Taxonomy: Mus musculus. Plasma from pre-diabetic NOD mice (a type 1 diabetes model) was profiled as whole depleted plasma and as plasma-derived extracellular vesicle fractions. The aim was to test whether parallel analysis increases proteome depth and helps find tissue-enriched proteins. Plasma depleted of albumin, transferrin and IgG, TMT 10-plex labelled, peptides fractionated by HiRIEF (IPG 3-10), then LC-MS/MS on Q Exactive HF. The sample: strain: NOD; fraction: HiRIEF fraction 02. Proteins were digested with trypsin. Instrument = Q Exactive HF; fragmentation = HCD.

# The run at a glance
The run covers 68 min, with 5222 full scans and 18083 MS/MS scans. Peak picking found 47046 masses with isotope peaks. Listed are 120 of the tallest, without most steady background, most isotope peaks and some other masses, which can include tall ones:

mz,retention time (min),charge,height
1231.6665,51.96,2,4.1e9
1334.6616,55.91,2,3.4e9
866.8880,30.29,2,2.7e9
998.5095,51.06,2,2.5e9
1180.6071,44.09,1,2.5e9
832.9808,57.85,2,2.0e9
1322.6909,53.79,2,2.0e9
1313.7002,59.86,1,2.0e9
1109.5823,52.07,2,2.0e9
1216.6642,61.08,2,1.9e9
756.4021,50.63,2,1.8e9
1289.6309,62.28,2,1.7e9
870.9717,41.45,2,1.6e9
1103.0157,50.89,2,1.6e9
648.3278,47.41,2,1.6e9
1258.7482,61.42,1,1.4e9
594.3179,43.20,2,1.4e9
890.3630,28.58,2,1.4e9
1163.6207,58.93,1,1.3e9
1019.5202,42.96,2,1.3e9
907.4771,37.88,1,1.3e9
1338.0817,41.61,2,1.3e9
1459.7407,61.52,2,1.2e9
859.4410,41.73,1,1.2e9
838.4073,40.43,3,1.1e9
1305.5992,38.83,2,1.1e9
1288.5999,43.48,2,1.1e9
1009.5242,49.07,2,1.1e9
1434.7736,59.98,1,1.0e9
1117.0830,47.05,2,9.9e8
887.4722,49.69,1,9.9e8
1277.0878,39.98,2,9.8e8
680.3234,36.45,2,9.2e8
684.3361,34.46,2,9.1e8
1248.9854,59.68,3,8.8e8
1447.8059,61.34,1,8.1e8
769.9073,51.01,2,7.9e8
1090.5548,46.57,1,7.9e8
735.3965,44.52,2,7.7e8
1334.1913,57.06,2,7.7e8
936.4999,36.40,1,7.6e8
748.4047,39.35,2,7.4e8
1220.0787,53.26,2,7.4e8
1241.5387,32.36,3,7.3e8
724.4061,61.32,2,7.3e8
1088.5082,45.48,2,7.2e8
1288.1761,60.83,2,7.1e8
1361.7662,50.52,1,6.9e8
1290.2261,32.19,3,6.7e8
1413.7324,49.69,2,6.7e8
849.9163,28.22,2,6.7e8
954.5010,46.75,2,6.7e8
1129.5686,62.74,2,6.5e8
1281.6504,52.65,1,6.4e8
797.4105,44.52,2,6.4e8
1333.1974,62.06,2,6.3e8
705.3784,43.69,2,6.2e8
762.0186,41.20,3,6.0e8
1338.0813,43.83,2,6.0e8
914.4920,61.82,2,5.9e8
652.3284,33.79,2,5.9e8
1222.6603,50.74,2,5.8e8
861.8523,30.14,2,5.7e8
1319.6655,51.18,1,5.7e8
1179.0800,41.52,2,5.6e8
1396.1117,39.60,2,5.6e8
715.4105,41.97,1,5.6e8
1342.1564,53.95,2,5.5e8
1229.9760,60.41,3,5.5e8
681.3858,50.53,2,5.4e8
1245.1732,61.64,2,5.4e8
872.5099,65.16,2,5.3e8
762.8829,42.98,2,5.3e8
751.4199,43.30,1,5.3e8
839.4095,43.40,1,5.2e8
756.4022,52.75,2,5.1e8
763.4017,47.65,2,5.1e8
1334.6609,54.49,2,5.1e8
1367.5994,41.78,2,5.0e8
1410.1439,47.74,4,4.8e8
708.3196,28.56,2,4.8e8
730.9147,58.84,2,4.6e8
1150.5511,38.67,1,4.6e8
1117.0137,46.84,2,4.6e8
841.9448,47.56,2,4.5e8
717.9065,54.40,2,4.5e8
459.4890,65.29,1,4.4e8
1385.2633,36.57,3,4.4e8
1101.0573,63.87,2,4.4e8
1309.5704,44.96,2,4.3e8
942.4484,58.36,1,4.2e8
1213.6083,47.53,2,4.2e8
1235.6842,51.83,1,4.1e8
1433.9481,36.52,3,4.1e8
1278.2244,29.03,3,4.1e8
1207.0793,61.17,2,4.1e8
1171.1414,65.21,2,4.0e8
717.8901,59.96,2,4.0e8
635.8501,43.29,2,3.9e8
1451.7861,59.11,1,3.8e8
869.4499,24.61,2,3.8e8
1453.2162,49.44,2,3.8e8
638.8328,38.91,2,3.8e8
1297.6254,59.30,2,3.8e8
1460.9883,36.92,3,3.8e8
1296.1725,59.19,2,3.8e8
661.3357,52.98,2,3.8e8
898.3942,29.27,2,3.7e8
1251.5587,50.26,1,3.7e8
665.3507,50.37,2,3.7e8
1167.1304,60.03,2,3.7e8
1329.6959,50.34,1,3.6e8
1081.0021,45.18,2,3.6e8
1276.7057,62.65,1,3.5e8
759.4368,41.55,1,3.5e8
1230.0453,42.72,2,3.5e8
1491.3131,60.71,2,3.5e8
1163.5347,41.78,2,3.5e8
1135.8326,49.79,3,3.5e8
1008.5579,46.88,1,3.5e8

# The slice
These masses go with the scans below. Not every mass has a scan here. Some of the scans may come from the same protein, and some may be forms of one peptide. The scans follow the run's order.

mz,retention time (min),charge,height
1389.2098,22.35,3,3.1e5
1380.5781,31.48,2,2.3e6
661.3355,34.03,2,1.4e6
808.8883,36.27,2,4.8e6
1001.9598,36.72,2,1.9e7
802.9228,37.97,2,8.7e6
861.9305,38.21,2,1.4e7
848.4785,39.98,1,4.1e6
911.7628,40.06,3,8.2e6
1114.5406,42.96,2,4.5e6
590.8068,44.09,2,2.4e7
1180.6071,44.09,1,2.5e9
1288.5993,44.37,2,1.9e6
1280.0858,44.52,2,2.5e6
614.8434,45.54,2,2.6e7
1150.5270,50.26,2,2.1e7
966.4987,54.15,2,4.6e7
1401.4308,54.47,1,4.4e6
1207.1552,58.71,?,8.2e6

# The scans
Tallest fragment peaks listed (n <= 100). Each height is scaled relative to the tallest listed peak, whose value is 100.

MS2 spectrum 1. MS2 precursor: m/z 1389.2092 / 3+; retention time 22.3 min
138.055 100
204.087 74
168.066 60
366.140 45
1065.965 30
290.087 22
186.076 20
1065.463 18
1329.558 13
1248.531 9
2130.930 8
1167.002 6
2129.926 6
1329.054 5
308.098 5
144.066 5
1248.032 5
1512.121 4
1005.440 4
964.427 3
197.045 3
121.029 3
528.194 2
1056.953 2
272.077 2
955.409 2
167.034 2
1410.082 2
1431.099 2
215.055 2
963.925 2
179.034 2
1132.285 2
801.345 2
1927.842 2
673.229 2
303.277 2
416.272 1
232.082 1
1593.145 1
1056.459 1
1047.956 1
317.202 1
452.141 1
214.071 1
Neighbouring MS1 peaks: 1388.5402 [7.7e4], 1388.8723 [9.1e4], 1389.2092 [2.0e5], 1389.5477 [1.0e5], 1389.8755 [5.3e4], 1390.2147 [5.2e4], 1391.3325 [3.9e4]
Sequences that fit:
- [TMT6plex]-SVYN[Glycan:HexNAc4Hex5NeuGc2]C[Carbamidomethyl]SGEAC[Carbamidomethyl]SGHNR isolated at M+2	90%
From: Alpha-N-acetylglucosaminidase (Naglu, O88325)
Assignments: 138.055 oxonium HexNAc fragment, 144.066 oxonium HexNAc fragment, 168.066 oxonium HexNAc-2H2O, 186.076 oxonium HexNAc-H2O, 204.087 oxonium HexNAc, 290.087 oxonium NeuGc-H2O, 308.098 oxonium NeuGc, 317.202 b1+, 366.140 oxonium HexHexNAc, 416.272 b2+, 528.194 oxonium Hex2HexNAc, 801.345 y7+, 963.925 Y0++, 964.427 Y0++ isotope, 1065.463 Y1++, 1065.965 Y1++ isotope, 1167.002 Y2++, 1248.032 Y3++, 1248.531 Y3++ isotope, 1329.054 Y4++, 1329.558 Y4++ isotope, 1410.082 Y5++, 2129.926 Y1+, 2130.930 Y1+ isotope

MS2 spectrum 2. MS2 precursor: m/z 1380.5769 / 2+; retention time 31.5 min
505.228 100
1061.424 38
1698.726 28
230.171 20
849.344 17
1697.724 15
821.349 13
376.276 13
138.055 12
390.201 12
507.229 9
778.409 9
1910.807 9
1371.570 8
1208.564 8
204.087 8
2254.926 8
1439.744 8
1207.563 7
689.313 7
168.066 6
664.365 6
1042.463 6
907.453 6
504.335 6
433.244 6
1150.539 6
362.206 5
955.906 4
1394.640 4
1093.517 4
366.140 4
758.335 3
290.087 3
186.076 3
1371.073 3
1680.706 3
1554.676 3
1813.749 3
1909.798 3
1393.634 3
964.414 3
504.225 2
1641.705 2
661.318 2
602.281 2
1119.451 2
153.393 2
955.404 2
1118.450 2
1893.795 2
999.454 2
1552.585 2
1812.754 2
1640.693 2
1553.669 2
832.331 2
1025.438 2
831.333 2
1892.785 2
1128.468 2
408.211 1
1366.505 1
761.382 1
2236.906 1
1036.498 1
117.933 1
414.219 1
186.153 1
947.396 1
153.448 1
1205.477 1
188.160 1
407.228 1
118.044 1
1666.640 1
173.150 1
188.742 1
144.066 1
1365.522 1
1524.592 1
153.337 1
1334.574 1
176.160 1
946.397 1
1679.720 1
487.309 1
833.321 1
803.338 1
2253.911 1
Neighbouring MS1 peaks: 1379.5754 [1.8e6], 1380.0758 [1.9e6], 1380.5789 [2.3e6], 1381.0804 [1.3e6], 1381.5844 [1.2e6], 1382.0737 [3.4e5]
Sequences that fit:
- [TMT6plex]-C[Carbamidomethyl]DPSC[Carbamidomethyl]PN[Deamidated]GSC[Carbamidomethyl]WGGGEENC[Carbamidomethyl]QK[TMT6plex] isolated at M+2	90%
From: Epidermal growth factor receptor (Egfr, Q01279)
Assignments: 230.171 whole tag, 362.206 a1+, 376.276 y1+, 390.201 b1+, 487.309 y2-NH3+, 504.335 y2+, 505.228 b2+, 602.281 b3+, 661.318 a4+, 664.365 y3+, 689.313 b4+, 761.382 y4-NH3+, 778.409 y4+, 821.349 a5+, 831.333 b5-H2O+, 832.331 b5-H2O+ isotope, 849.344 b5+, 907.453 y5+, 946.397 b6+, 947.396 b6+ isotope, 955.404 y15++, 955.906 y15++ isotope, 1036.498 y6+, 1061.424 b7+, 1093.517 y7+, 1118.450 b8+, 1119.451 b8+ isotope, 1150.539 y8+, 1205.477 b9+, 1207.563 y9+, 1208.564 y9+ isotope, 1393.634 y10+, 1394.640 y10+ isotope, 1553.669 y11+, 1554.676 y11+ isotope, 1640.693 y12+, 1641.705 y12+ isotope, 1679.720 y13-H2O+, 1680.706 y13-NH3+, 1697.724 y13+, 1698.726 y13+ isotope, 1812.754 y14+, 1813.749 y14+ isotope, 1892.785 y15-NH3+, 1893.795 y15-NH3+ isotope, 1909.798 y15+, 1910.807 y15+ isotope, 2236.906 y18-NH3+, 2253.911 y18+, 2254.926 y18+ isotope

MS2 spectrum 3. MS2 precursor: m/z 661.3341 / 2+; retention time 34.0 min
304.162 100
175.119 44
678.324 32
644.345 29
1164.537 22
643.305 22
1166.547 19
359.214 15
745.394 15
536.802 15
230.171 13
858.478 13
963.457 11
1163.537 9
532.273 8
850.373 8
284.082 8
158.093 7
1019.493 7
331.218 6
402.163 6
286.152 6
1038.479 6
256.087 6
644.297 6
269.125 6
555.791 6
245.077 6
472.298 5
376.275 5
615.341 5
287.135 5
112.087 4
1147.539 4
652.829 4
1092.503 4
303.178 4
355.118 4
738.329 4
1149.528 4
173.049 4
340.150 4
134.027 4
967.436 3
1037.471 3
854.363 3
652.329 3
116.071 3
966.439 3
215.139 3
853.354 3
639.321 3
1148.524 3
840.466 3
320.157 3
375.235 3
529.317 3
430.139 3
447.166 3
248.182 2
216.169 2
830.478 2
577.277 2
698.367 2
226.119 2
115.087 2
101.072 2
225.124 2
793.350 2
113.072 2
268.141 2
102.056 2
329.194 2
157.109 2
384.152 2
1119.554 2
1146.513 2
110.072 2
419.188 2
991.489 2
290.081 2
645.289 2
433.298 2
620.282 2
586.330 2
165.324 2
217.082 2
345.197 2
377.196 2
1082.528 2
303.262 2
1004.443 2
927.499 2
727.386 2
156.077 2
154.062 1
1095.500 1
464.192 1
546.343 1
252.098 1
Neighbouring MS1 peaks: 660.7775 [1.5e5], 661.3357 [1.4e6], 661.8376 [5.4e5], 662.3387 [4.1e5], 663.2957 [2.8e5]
Sequences that fit:
- [TMT6plex]-ELGDTLC[Carbamidomethyl]Q[Deamidated]R	99%
From: Ficolin-1 (Fcn1, O70165)
Assignments: 102.056 E immonium, 112.087 R-NH3 immonium, 157.109 y1-H2O+, 158.093 y1-NH3+, 175.119 y1+, 215.139 TL internal, 217.082 DT internal, 230.171 whole tag, 286.152 y2-H2O+, 287.135 y2-NH3+, 290.081 C[Carbamidomethyl]Q[Deamidated] internal, 304.162 y2+, 331.218 a1+, 359.214 b1+, 447.166 y3-NH3+, 464.192 y3+, 472.298 b2+, 529.317 b3+, 577.277 y4+, 644.345 b4+, 652.329 parent-H2O++, 652.829 parent-H2O++ isotope, 678.324 y5+, 727.386 b5-H2O+, 745.394 b5+, 793.350 y6+, 830.478 a6+, 840.466 b6-H2O+, 850.373 y7+, 858.478 b6+, 963.457 y8+

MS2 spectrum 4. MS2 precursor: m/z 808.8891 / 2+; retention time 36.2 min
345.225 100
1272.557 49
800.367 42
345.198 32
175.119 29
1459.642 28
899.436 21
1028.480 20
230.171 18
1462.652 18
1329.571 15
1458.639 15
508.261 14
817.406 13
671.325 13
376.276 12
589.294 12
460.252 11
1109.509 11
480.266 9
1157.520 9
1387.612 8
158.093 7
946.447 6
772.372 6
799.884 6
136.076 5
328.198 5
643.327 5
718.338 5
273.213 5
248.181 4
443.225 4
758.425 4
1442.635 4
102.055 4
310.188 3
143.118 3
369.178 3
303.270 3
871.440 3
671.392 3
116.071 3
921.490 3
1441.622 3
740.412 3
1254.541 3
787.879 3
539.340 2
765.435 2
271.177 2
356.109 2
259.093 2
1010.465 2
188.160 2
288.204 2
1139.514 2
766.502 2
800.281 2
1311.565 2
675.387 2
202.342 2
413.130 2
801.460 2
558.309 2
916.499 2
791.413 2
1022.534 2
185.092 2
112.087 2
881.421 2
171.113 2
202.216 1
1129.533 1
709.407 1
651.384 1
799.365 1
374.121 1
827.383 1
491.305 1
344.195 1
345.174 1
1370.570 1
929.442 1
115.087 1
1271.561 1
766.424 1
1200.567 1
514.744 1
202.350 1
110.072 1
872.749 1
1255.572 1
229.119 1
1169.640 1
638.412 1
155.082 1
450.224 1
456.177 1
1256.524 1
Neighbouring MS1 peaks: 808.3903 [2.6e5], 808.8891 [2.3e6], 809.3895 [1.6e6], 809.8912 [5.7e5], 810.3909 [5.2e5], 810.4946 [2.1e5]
Sequences that fit:
- [TMT6plex]-DYYEVEEDGIR	99%
From: Epidermal growth factor receptor (Egfr, Q01279)
Assignments: 102.055 E immonium, 112.087 R-NH3 immonium, 136.076 Y immonium, 143.118 GI-CO internal, 158.093 y1-NH3+, 171.113 GI internal, 175.119 y1+, 229.119 EV internal, 230.171 whole tag, 259.093 EE internal, 271.177 y2-NH3+, 288.204 y2+, 328.198 y3-NH3+, 345.198 b1+, 345.225 y3+, 356.109 EED-H2O internal, 374.121 EED internal, 443.225 y4-NH3+, 456.177 YYE internal, 460.252 y4+, 480.266 a2+, 508.261 b2+, 589.294 y5+, 643.327 a3+, 671.325 b3+, 718.338 y6+, 772.372 a4+, 799.884 parent-H2O++, 800.367 b4+, 817.406 y7+, 871.440 a5+, 881.421 b5-H2O+, 899.436 b5+, 946.447 y8+, 1010.465 b6-H2O+, 1028.480 b6+, 1109.509 y9+, 1129.533 a7+, 1139.514 b7-H2O+, 1157.520 b7+, 1254.541 b8-H2O+, 1272.557 b8+, 1311.565 b9-H2O+, 1329.571 b9+

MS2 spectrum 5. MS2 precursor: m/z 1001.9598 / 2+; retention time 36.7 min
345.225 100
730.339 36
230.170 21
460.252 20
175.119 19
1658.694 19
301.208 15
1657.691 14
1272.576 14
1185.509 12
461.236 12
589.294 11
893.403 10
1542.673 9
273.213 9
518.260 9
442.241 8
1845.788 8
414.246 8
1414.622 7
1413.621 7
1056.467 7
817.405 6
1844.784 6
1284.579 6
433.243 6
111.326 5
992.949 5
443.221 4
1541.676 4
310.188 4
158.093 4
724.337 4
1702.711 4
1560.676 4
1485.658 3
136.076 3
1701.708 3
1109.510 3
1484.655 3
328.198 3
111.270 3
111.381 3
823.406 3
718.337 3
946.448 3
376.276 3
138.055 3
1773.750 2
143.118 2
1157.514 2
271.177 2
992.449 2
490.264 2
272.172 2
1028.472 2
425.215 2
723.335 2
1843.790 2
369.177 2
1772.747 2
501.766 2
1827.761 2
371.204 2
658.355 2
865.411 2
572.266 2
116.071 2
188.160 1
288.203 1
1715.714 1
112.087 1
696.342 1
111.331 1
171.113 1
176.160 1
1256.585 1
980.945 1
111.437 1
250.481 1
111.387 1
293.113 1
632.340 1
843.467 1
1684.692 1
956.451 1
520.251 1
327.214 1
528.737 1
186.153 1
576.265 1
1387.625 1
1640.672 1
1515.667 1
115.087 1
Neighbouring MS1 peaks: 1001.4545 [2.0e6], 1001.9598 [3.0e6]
Sequences that fit:
- [TMT6plex]-AC[Carbamidomethyl]GPDYYEVEEDGIR isolated at M+1	99%
From: Epidermal growth factor receptor (Egfr, Q01279)
Assignments: 112.087 R-NH3 immonium, 136.076 Y immonium, 143.118 GI-CO internal, 158.093 y1-NH3+, 171.113 GI internal, 175.119 y1+, 230.170 whole tag, 271.177 y2-NH3+, 273.213 a1+, 288.203 y2+, 293.113 YE internal, 301.208 b1+, 327.214 y3-H2O+, 328.198 y3-NH3+, 345.225 y3+, 433.243 a2+, 442.241 y4-H2O+, 460.252 y4+, 461.236 b2+, 490.264 a3+, 518.260 b3+, 572.266 y5-NH3+, 589.294 y5+, 718.337 y6+, 730.339 b5+, 817.405 y7+, 865.411 a6+, 893.403 b6+, 946.448 y8+, 992.449 parent-H2O++, 992.949 parent-NH3++, 1028.472 a7+, 1056.467 b7+, 1109.510 y9+, 1157.514 a8+, 1185.509 b8+, 1256.585 a9+, 1272.576 y10+, 1284.579 b9+, 1413.621 b10+, 1414.622 b10+ isotope, 1484.655 y12+, 1485.658 y12+ isotope, 1541.676 y13+, 1542.673 b11+, 1657.691 b12+, 1658.694 b12+ isotope, 1684.692 y14-NH3+, 1701.708 y14+, 1702.711 y14+ isotope

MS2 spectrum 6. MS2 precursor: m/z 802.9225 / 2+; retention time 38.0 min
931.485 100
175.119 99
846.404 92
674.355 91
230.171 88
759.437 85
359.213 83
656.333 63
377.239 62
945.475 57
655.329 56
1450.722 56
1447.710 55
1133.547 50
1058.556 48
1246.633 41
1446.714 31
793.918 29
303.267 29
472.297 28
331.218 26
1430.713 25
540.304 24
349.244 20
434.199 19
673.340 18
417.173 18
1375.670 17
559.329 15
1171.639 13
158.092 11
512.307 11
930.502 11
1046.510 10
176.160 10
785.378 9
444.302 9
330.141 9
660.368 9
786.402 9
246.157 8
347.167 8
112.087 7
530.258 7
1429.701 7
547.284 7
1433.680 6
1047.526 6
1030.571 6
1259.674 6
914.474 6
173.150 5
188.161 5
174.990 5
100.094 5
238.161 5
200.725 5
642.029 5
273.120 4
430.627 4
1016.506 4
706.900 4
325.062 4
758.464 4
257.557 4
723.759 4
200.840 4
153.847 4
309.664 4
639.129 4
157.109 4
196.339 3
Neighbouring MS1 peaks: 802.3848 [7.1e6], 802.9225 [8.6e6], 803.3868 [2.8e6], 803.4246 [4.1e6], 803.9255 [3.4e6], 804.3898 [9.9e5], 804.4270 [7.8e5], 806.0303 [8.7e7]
Sequences that fit:
- [TMT6plex]-EISDGDVIISGN[Deamidated]R	99%
From: Epidermal growth factor receptor (Egfr, Q01279)
Assignments: 112.087 R-NH3 immonium, 157.109 y1-H2O+, 158.092 y1-NH3+, 175.119 y1+, 230.171 whole tag, 273.120 y2-NH3+, 330.141 y3-NH3+, 331.218 a1+, 347.167 y3+, 359.213 b1+, 417.173 y4-NH3+, 434.199 y4+, 444.302 a2+, 472.297 b2+, 530.258 y5-NH3+, 547.284 y5+, 559.329 b3+, 660.368 y6+, 674.355 b4+, 759.437 y7+, 793.918 parent-H2O++, 846.404 b6+, 931.485 y9+, 945.475 b7+, 1046.510 y10+, 1058.556 b8+, 1133.547 y11+, 1171.639 b9+, 1246.633 y12+, 1430.713 b12+

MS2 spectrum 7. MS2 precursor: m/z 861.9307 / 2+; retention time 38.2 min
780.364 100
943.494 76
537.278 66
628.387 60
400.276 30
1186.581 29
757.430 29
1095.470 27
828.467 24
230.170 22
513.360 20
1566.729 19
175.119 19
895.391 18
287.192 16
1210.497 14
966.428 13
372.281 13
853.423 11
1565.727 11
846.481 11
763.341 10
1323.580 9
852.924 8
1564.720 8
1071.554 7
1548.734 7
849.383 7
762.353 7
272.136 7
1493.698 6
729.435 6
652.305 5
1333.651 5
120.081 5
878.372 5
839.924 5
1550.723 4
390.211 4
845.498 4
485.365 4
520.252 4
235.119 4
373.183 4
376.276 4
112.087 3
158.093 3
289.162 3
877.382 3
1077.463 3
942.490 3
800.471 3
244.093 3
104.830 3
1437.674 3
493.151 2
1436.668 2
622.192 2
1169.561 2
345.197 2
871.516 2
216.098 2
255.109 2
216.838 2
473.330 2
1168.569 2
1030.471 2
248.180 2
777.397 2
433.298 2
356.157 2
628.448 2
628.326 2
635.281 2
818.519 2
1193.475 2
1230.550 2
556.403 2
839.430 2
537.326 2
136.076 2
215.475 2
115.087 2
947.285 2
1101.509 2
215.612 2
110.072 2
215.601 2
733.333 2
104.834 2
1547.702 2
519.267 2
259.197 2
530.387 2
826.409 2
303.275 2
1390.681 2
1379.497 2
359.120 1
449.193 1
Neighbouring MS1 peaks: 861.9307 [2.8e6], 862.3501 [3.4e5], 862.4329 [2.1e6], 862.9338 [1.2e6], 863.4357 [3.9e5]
Sequences that fit:
- [TMT6plex]-GLIDEAN[Deamidated]QDFTNR	99%
From: Fibrinogen alpha chain (Fga, E9PV24)
Assignments: 112.087 R-NH3 immonium, 120.081 F immonium, 158.093 y1-NH3+, 175.119 y1+, 216.098 TN internal, 230.170 whole tag, 244.093 N[Deamidated]Q internal, 259.197 a1+, 272.136 y2-NH3+, 287.192 b1+, 289.162 y2+, 359.120 N[Deamidated]QD internal, 372.281 a2+, 373.183 y3-NH3+, 390.211 y3+, 400.276 b2+, 485.365 a3+, 513.360 b3+, 519.267 y4-H2O+, 520.252 y4-NH3+, 537.278 y4+, 628.387 b4+, 635.281 y5-NH3+, 652.305 y5+, 729.435 a5+, 757.430 b5+, 762.353 y6-H2O+, 763.341 y6-NH3+, 780.364 y6+, 800.471 a6+, 828.467 b6+, 852.924 parent-H2O++, 853.423 parent-NH3++, 877.382 y7-H2O+, 878.372 y7-NH3+, 895.391 y7+, 943.494 b7+, 966.428 y8+, 1071.554 b8+, 1077.463 y9-H2O+, 1095.470 y9+, 1168.569 b9-H2O+, 1169.561 b9-NH3+, 1186.581 b9+, 1193.475 y10-NH3+, 1210.497 y10+, 1323.580 y11+, 1333.651 b10+, 1436.668 y12+, 1437.674 y12+ isotope, 1548.734 b12+

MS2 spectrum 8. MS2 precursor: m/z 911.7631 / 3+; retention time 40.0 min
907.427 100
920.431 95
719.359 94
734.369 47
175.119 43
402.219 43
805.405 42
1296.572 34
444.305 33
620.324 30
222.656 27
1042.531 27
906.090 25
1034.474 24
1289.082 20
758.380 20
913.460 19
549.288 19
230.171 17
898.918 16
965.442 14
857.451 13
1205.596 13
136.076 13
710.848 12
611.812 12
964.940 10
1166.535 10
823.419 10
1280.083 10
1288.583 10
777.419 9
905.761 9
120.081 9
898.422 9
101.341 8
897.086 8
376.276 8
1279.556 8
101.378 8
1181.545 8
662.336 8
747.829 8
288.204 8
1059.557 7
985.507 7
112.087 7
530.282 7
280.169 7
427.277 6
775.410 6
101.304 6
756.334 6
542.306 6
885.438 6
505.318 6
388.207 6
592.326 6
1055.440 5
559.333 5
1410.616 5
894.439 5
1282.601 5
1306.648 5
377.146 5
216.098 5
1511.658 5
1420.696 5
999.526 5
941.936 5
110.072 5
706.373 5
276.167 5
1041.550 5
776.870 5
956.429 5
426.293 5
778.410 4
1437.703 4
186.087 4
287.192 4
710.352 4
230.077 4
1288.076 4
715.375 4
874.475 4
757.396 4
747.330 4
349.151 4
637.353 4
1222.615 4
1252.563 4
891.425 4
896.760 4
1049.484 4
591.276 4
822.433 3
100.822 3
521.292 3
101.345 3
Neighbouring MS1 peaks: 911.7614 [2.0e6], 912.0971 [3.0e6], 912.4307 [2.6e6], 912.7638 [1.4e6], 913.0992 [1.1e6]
Sequences that fit:
- [TMT6plex]-GDFANAN[Deamidated]NFDNTYGQVSEDLRR	99%
From: Fibrinogen alpha chain (Fga, E9PV24)
Assignments: 112.087 R-NH3 immonium, 120.081 F immonium, 136.076 Y immonium, 175.119 y1+, 186.087 AN internal, 216.098 NT internal, 222.656 y3++, 230.077 N[Deamidated]N internal, 230.171 whole tag, 280.169 y4++, 287.192 b1+, 349.151 YGQ internal, 377.146 N[Deamidated]NF internal, 388.207 y6++, 402.219 b2+, 426.293 y3-H2O+, 427.277 y3-NH3+, 444.305 y3+, 521.292 a3+, 530.282 y9++, 542.306 y4-NH3+, 549.288 b3+, 559.333 y4+, 592.326 a4+, 611.812 y10++, 620.324 b4+, 662.336 y11++, 706.373 a5+, 710.352 y12-H2O++, 710.848 y12-NH3++, 719.359 y12++, 734.369 b5+, 757.396 y6-H2O+, 758.380 y6-NH3+, 775.410 y6+, 776.870 y13++, 805.405 b6+, 857.451 y7-NH3+, 874.475 y7+, 898.422 y15-H2O++, 898.918 y15-NH3++, 905.761 parent-H2O+++, 906.090 parent-NH3+++, 907.427 y15++, 920.431 b7+, 956.429 y16-NH3++, 964.940 y16++, 965.442 y16++ isotope, 985.507 y8-NH3+, 1034.474 b8+, 1041.550 y9-H2O+, 1042.531 y9-NH3+, 1059.557 y9+, 1166.535 y20++, 1181.545 b9+, 1205.596 y10-NH3+, 1222.615 y10+, 1279.556 b10-NH3+, 1280.083 b21++, 1296.572 b10+, 1306.648 y11-NH3+, 1410.616 b11+, 1437.703 y12+, 1511.658 b12+

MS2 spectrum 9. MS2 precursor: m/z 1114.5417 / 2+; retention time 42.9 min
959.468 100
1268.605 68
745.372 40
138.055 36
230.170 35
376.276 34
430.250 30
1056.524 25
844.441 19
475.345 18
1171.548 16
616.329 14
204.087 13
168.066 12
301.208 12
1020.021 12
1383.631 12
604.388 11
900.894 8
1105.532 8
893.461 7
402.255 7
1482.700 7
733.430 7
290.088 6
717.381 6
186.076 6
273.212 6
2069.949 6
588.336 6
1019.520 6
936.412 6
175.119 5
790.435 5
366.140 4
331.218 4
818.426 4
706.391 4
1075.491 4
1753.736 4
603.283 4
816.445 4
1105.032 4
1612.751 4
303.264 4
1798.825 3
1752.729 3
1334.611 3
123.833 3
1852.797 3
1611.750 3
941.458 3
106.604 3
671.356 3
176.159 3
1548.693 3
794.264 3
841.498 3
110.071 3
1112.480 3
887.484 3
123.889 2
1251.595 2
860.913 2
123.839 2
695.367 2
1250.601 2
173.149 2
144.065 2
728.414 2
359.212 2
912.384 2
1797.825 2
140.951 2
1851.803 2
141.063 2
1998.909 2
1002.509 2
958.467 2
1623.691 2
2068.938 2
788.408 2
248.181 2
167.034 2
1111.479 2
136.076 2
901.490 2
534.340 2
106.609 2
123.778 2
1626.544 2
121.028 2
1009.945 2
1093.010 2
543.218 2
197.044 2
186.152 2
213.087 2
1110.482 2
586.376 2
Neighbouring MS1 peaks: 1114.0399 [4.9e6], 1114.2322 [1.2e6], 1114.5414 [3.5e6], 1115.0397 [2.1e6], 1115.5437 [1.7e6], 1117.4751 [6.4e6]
Sequences that fit:
- [TMT6plex]-AEWEVDPDYC[Carbamidomethyl]EEVK[TMT6plex] isolated at M+1	99%
From: Extracellular serine/threonine protein kinase FAM20C (Fam20c, Q5MJS3)
Assignments: 136.076 Y immonium, 213.087 DP internal, 230.170 whole tag, 273.212 a1+, 301.208 b1+, 376.276 y1+, 402.255 a2+, 430.250 b2+, 475.345 y2+, 586.376 y3-H2O+, 588.336 a3+, 604.388 y3+, 616.329 b3+, 717.381 a4+, 733.430 y4+, 745.372 b4+, 794.264 PDYC[Carbamidomethyl]EE internal, 816.445 a5+, 844.441 b5+, 893.461 y5+, 941.458 b6-H2O+, 959.468 b6+, 1056.524 b7+, 1105.032 parent-H2O++, 1105.532 parent-NH3++, 1171.548 b8+, 1250.601 y8-H2O+, 1251.595 y8-H2O+ isotope, 1268.605 y8+, 1334.611 b9+, 1383.631 y9+, 1482.700 y10+, 1611.750 y11+, 1612.751 y11+ isotope, 1623.691 b11+, 1752.729 b12+, 1753.736 b12+ isotope, 1797.825 y12+, 1798.825 y12+ isotope, 1851.803 b13+, 1852.797 b13+ isotope

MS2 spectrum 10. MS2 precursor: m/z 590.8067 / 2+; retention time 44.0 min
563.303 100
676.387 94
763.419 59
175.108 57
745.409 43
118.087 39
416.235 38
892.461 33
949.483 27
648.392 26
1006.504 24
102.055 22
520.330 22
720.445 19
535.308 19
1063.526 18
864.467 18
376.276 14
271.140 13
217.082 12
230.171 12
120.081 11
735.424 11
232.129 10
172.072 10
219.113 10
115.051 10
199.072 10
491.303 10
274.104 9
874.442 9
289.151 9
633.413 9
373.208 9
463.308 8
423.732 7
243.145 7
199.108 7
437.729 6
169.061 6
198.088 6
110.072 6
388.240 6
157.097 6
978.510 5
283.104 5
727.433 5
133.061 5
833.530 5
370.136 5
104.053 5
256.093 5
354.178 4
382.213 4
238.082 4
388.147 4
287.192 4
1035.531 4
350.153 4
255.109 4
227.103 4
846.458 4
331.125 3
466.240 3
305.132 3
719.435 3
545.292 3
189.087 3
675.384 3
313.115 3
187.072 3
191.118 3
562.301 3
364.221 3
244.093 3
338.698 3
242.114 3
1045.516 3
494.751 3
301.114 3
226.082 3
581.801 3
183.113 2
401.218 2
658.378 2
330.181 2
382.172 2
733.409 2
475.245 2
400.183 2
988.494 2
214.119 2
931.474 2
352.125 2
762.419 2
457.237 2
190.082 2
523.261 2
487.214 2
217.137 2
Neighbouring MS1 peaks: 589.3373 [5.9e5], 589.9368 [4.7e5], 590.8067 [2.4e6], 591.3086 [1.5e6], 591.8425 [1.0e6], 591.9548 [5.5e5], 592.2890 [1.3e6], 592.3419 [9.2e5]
Sequences that fit:
- [TMT6plex]-GEFLSEGGGV	99%
From: Fibrinogen alpha chain (Fga, E9PV24)
Assignments: 102.055 E immonium, 115.051 GG internal, 118.087 y1+, 120.081 F immonium, 157.097 y2-H2O+, 169.061 EG-H2O internal, 172.072 GGG internal, 175.108 y2+, 187.072 EG internal, 189.087 SE-CO internal, 199.072 SE-H2O internal, 214.119 y3-H2O+, 217.082 SE internal, 226.082 EGG-H2O internal, 230.171 whole tag, 232.129 y3+, 244.093 EGG internal, 256.093 SEG-H2O internal, 271.140 y4-H2O+, 274.104 SEG internal, 287.192 b1+, 289.151 y4+, 301.114 EGGG internal, 331.125 SEGG internal, 388.240 a2+, 400.183 y5-H2O+, 416.235 b2+, 487.214 y6-H2O+, 535.308 a3+, 545.292 b3-H2O+, 563.303 b3+, 581.801 parent-H2O++, 648.392 a4+, 658.378 b4-H2O+, 676.387 b4+, 735.424 a5+, 745.409 b5-H2O+, 763.419 b5+, 864.467 a6+, 892.461 b6+, 931.474 b7-H2O+, 949.483 b7+, 978.510 a8+, 988.494 b8-H2O+, 1006.504 b8+, 1035.531 a9+, 1045.516 b9-H2O+, 1063.526 b9+

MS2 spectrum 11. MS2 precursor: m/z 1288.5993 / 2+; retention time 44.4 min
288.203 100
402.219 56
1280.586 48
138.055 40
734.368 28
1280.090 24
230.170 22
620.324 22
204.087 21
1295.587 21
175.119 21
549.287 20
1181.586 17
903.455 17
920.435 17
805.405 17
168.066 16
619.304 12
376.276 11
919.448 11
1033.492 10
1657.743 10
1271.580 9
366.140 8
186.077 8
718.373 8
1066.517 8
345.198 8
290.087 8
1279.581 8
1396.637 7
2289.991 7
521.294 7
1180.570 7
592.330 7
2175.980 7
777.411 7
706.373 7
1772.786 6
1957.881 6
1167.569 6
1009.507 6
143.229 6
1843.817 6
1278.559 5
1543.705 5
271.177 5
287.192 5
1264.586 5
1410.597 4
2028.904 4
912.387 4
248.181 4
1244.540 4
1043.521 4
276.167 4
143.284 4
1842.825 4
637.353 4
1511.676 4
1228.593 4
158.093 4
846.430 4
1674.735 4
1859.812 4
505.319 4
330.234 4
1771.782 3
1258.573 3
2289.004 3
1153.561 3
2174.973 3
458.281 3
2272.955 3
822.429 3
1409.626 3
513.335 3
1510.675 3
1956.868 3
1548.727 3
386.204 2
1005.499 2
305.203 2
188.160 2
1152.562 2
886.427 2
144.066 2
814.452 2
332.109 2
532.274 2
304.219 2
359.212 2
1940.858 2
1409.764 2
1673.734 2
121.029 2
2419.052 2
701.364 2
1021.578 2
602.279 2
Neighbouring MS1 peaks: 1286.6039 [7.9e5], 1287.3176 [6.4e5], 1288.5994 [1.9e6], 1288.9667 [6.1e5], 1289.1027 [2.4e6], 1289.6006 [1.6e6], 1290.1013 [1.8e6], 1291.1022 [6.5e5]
Relative to scan 8, the neutral mass is about 157.08 Da lighter. Shared peaks include that scan's b1+, b2+, b3+, b4+, b5+, b6+ and y1+.
Sequences that fit:
- [TMT6plex]-GDFANANNFDNTYGQVSEDLR	99%
From: Fibrinogen alpha chain (Fga, E9PV24)
Assignments: 158.093 y1-NH3+, 175.119 y1+, 230.170 whole tag, 271.177 y2-NH3+, 287.192 b1+, 288.203 y2+, 332.109 SED internal, 386.204 y3-NH3+, 402.219 b2+, 521.294 a3+, 532.274 y4+, 549.287 b3+, 592.330 a4+, 602.279 y5-NH3+, 619.304 y5+, 620.324 b4+, 706.373 a5+, 718.373 y6+, 734.368 b5+, 777.411 a6+, 805.405 b6+, 846.430 y7+, 886.427 y8-NH3+, 903.455 y8+, 919.448 b7+, 1005.499 a8+, 1033.492 b8+, 1066.517 y9+, 1167.569 y10+, 1264.586 y11-NH3+, 1278.559 b10-NH3+, 1279.581 parent-H2O++, 1280.090 parent-NH3++, 1280.586 parent-NH3++ isotope, 1295.587 b10+, 1396.637 y12+, 1409.626 b11+, 1510.675 b12+, 1511.676 b12+ isotope, 1543.705 y13+, 1657.743 y14+, 1673.734 b13+, 1674.735 b13+ isotope, 1771.782 y15+, 1772.786 y15+ isotope, 1842.825 y16+, 1843.817 y16+ isotope, 1940.858 b16-NH3+, 1956.868 y17+, 1957.881 b16+, 2174.973 y19+, 2175.980 y19+ isotope, 2289.004 b19+, 2289.991 y20+

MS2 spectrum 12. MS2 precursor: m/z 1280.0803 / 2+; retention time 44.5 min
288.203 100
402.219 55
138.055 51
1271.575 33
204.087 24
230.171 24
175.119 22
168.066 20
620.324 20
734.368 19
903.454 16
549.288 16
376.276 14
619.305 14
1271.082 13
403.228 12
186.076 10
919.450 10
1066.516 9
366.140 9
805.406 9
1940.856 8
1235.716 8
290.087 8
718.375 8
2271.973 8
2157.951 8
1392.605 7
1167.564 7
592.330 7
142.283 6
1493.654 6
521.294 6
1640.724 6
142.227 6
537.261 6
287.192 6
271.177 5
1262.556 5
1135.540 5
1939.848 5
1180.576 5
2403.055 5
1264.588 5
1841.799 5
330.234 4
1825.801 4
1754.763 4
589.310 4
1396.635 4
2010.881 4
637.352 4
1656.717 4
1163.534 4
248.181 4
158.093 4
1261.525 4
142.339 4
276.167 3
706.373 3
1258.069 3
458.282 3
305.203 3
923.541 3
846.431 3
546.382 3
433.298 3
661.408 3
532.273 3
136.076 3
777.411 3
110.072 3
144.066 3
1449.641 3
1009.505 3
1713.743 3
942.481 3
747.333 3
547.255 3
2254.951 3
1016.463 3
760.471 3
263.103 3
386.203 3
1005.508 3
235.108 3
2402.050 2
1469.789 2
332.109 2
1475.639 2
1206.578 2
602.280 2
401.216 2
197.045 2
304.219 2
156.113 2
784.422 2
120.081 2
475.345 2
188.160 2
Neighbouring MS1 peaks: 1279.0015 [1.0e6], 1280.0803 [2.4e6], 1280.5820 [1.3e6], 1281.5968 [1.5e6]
Compared with scan 11, this peptide measures about 17.04 Da lighter. Recurring here: that scan's y4+, y5+, y6+, y7+, y8+, y9+, y10+ and y12+. Moved by the same mass: that scan's b8+ to 1016.463, b11+ to 1392.605, b12+ to 1493.654, b13+ to 1656.717, b16+ to 1940.856.
Sequences that fit:
- [TMT6plex]-GDFANANN[Ammonia-loss]FDNTYGQVSEDLR	70%
- another sequence or form	30%
From: Fibrinogen alpha chain (Fga, E9PV24), if the peptide is right
Assignments: 120.081 F immonium, 136.076 Y immonium, 158.093 y1-NH3+, 175.119 y1+, 230.171 whole tag, 235.108 DF-CO internal, 263.103 DF internal, 271.177 y2-NH3+, 287.192 b1+, 288.203 y2+, 332.109 SED internal, 386.203 y3-NH3+, 402.219 b2+, 403.228 y3+, 521.294 a3+, 532.273 y4+, 549.288 b3+, 592.330 a4+, 602.280 y5-NH3+, 619.305 y5+, 620.324 b4+, 706.373 a5+, 718.375 y6+, 734.368 b5+, 777.411 a6+, 805.406 b6+, 846.431 y7+, 903.454 y8+, 919.450 b7+, 1016.463 b8+, 1066.516 y9+, 1135.540 a9+, 1163.534 b9+, 1167.564 y10+, 1261.525 b10-NH3+, 1264.588 y11-NH3+, 1271.082 parent-H2O++, 1271.575 parent-NH3++, 1392.605 b11+, 1396.635 y12+, 1475.639 b12-H2O+, 1493.654 b12+, 1640.724 y14+, 1656.717 b13+, 1713.743 b14+, 1754.763 y15+, 1825.801 y16+, 1841.799 b15+, 1939.848 y17+, 1940.856 b16+, 2010.881 y18+, 2157.951 y19+, 2254.951 b19-NH3+, 2271.973 b19+

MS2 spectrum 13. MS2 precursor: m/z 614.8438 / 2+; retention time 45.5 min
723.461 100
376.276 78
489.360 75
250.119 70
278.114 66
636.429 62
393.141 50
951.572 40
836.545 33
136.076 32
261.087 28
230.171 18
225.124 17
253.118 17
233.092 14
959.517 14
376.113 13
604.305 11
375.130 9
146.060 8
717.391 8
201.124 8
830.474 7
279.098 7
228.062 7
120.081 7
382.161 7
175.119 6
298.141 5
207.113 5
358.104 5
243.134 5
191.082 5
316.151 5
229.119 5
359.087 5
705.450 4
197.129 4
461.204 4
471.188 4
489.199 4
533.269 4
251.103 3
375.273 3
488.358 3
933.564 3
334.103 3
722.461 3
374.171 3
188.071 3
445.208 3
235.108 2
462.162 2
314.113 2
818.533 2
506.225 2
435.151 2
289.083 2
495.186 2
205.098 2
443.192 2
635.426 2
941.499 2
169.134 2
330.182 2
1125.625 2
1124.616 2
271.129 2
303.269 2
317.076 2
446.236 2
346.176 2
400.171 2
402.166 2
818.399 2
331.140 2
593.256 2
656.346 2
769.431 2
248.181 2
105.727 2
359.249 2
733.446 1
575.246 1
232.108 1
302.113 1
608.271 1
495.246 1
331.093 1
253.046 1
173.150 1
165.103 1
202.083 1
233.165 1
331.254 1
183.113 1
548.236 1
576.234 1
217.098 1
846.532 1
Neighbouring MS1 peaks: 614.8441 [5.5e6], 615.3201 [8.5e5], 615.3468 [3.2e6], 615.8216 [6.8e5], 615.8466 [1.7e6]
Sequences that fit:
- NYDLSFLK[TMT6plex]	99%
From: Epidermal growth factor receptor (Egfr, Q01279)
Assignments: 120.081 F immonium, 136.076 Y immonium, 183.113 LS-H2O internal, 201.124 LS internal, 207.113 SF-CO internal, 217.098 SF-H2O internal, 229.119 DL internal, 230.171 whole tag, 235.108 SF internal, 250.119 a2+, 251.103 YD-CO internal, 261.087 b2-NH3+, 278.114 b2+, 279.098 YD internal, 298.141 DLS-H2O internal, 316.151 DLS internal, 359.249 y1-NH3+, 375.130 b3-H2O+, 376.113 b3-NH3+, 376.276 y1+, 393.141 b3+, 489.199 b4-NH3+, 489.360 y2+, 506.225 b4+, 575.246 b5-H2O+, 576.234 b5-NH3+, 593.256 b5+, 636.429 y3+, 705.450 y4-H2O+, 723.461 y4+, 818.533 y5-H2O+, 836.545 y5+, 933.564 y6-H2O+, 951.572 y6+

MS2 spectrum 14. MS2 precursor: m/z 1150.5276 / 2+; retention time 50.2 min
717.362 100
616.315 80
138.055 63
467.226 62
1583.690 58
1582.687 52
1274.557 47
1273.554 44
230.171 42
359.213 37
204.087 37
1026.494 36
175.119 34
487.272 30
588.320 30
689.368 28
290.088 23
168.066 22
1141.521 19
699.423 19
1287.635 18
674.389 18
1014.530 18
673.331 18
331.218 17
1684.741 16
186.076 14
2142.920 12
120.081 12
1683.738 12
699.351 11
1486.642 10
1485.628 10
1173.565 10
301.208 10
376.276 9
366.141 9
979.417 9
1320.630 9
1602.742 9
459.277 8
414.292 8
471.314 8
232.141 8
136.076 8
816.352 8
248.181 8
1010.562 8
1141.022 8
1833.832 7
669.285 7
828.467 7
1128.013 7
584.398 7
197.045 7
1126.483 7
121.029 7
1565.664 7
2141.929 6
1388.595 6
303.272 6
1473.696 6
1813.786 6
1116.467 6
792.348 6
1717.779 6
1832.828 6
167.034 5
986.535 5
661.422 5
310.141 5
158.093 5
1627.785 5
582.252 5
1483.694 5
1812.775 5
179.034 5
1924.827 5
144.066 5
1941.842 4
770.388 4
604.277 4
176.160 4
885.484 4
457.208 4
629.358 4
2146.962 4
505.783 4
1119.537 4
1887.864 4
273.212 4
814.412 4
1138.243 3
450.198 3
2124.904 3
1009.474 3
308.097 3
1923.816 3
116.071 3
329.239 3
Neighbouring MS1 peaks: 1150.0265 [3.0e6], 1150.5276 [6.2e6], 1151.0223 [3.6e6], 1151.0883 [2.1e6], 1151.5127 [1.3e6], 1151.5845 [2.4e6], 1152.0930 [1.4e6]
Sequences that fit:
- [TMT6plex]-EQETPPDFFYFSDYER isolated at M+1	99%
From: Extracellular serine/threonine protein kinase FAM20C (Fam20c, Q5MJS3)
Assignments: 120.081 F immonium, 136.076 Y immonium, 158.093 y1-NH3+, 175.119 y1+, 230.171 whole tag, 310.141 PPD internal, 331.218 a1+, 359.213 b1+, 450.198 y3-NH3+, 457.208 PPDF internal, 459.277 a2+, 467.226 y3+, 487.272 b2+, 582.252 y4+, 588.320 a3+, 604.277 PPDFF internal, 616.315 b3+, 669.285 y5+, 689.368 a4+, 699.351 b4-H2O+, 717.362 b4+, 814.412 b5+, 816.352 y6+, 979.417 y7+, 1009.474 b7-NH3+, 1026.494 b7+, 1126.483 y8+, 1141.022 parent-H2O++, 1141.521 parent-NH3++, 1173.565 b8+, 1273.554 y9+, 1274.557 y9+ isotope, 1320.630 b9+, 1483.694 b10+, 1485.628 y11+, 1486.642 y11+ isotope, 1565.664 y12-NH3+, 1582.687 y12+, 1583.690 y12+ isotope, 1683.738 y13+, 1684.741 y13+ isotope, 1812.775 y14+, 1813.786 y14+ isotope, 1832.828 b13+, 1833.832 b13+ isotope, 1923.816 y15-NH3+, 1924.827 y15-NH3+ isotope

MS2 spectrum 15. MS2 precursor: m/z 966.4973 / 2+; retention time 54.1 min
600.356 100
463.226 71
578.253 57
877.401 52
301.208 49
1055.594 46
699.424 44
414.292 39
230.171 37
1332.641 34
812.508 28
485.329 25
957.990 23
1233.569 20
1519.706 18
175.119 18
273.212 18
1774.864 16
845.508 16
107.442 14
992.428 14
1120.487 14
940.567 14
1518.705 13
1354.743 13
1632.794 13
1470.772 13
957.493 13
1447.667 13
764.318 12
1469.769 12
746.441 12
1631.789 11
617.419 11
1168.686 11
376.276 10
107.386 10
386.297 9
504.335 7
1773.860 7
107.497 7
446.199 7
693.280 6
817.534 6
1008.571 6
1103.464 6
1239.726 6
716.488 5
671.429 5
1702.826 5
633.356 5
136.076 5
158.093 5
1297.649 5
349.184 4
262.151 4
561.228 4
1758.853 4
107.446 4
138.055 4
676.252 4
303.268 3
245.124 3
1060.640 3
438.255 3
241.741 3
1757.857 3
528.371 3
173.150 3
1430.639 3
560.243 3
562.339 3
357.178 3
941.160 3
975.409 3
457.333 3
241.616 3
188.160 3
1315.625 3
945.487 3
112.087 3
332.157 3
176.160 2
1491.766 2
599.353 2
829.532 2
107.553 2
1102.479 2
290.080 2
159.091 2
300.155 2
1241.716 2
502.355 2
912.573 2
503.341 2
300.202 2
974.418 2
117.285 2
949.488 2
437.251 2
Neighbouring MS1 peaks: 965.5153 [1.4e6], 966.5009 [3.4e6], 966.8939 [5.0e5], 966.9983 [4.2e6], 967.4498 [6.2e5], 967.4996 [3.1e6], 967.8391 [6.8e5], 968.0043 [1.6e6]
Sequences that fit:
- [TMT6plex]-ALADVLQDIADDNSSR	99%
From: Arylsulfatase G (Arsg, Q3TYD4)
Assignments: 112.087 R-NH3 immonium, 158.093 y1-NH3+, 175.119 y1+, 230.171 whole tag, 245.124 y2-NH3+, 262.151 y2+, 273.212 a1+, 300.155 LAD internal, 301.208 b1+, 332.157 y3-NH3+, 349.184 y3+, 357.178 LQD internal, 386.297 a2+, 414.292 b2+, 446.199 y4-NH3+, 457.333 a3+, 463.226 y4+, 485.329 b3+, 560.243 y5-H2O+, 561.228 y5-NH3+, 578.253 y5+, 600.356 b4+, 671.429 a5+, 676.252 y6-NH3+, 693.280 y6+, 699.424 b5+, 764.318 y7+, 812.508 b6+, 877.401 y8+, 912.573 a7+, 940.567 b7+, 957.493 parent-H2O++, 957.990 parent-NH3++, 974.418 y9-H2O+, 975.409 y9-NH3+, 992.428 y9+, 1055.594 b8+, 1102.479 y10-H2O+, 1103.464 y10-NH3+, 1120.487 y10+, 1168.686 b9+, 1233.569 y11+, 1239.726 b10+, 1315.625 y12-NH3+, 1332.641 y12+, 1354.743 b11+, 1430.639 y13-NH3+, 1447.667 y13+, 1469.769 b12+, 1470.772 b12+ isotope, 1518.705 y14+, 1519.706 y14+ isotope, 1631.789 y15+, 1632.794 y15+ isotope

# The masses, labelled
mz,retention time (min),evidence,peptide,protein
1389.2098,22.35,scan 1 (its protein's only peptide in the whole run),[TMT6plex]-SVYN[Glycan:HexNAc4Hex5NeuGc2]C[Carbamidomethyl]SGEAC[Carbamidomethyl]SGHNR isolated at M+2,Naglu (rests on one peptide)
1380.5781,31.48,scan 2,[TMT6plex]-C[Carbamidomethyl]DPSC[Carbamidomethyl]PN[Deamidated]GSC[Carbamidomethyl]WGGGEENC[Carbamidomethyl]QK[TMT6plex] isolated at M+2,Egfr
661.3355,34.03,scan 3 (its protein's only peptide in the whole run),[TMT6plex]-ELGDTLC[Carbamidomethyl]Q[Deamidated]R,Fcn1 (rests on one peptide)
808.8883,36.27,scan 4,[TMT6plex]-DYYEVEEDGIR,Egfr
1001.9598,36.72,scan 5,[TMT6plex]-AC[Carbamidomethyl]GPDYYEVEEDGIR isolated at M+1,Egfr
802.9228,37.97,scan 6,[TMT6plex]-EISDGDVIISGN[Deamidated]R,Egfr
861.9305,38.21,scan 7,[TMT6plex]-GLIDEAN[Deamidated]QDFTNR,Fga
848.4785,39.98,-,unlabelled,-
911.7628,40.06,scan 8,[TMT6plex]-GDFANAN[Deamidated]NFDNTYGQVSEDLRR,Fga
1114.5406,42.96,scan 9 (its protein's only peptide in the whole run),[TMT6plex]-AEWEVDPDYC[Carbamidomethyl]EEVK[TMT6plex] isolated at M+1,Fam20c (rests on one peptide)
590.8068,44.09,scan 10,[TMT6plex]-GEFLSEGGGV,Fga
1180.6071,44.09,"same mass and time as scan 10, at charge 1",[TMT6plex]-GEFLSEGGGV,Fga
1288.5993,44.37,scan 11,[TMT6plex]-GDFANANNFDNTYGQVSEDLR,Fga
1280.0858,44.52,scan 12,[TMT6plex]-GDFANANN[Ammonia-loss]FDNTYGQVSEDLR (uncertain),"Fga, if the peptide is right"
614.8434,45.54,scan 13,NYDLSFLK[TMT6plex],Egfr
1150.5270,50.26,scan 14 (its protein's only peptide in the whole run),[TMT6plex]-EQETPPDFFYFSDYER isolated at M+1,Fam20c (rests on one peptide)
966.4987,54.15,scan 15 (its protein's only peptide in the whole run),[TMT6plex]-ALADVLQDIADDNSSR,Arsg (rests on one peptide)
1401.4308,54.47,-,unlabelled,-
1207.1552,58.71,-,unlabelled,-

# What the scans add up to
- Scans 2, 4, 5, 6 and 13: 5 peptides of Epidermal growth factor receptor (Egfr, Q01279). These scans cover residues 73-80, 190-209, 310-324 and 455-467 of its 1210 residues.
- Scans 7, 8, 10 and 11: 4 peptides of Fibrinogen alpha chain (Fga, E9PV24). These scans cover residues 26-35, 73-85 and 116-137 of its 789 residues. Scan 12 may belong here too.
- Scans 9 and 14: 2 peptides of Extracellular serine/threonine protein kinase FAM20C (Fam20c, Q5MJS3). These scans cover residues 287-302 and 412-425 of its 579 residues.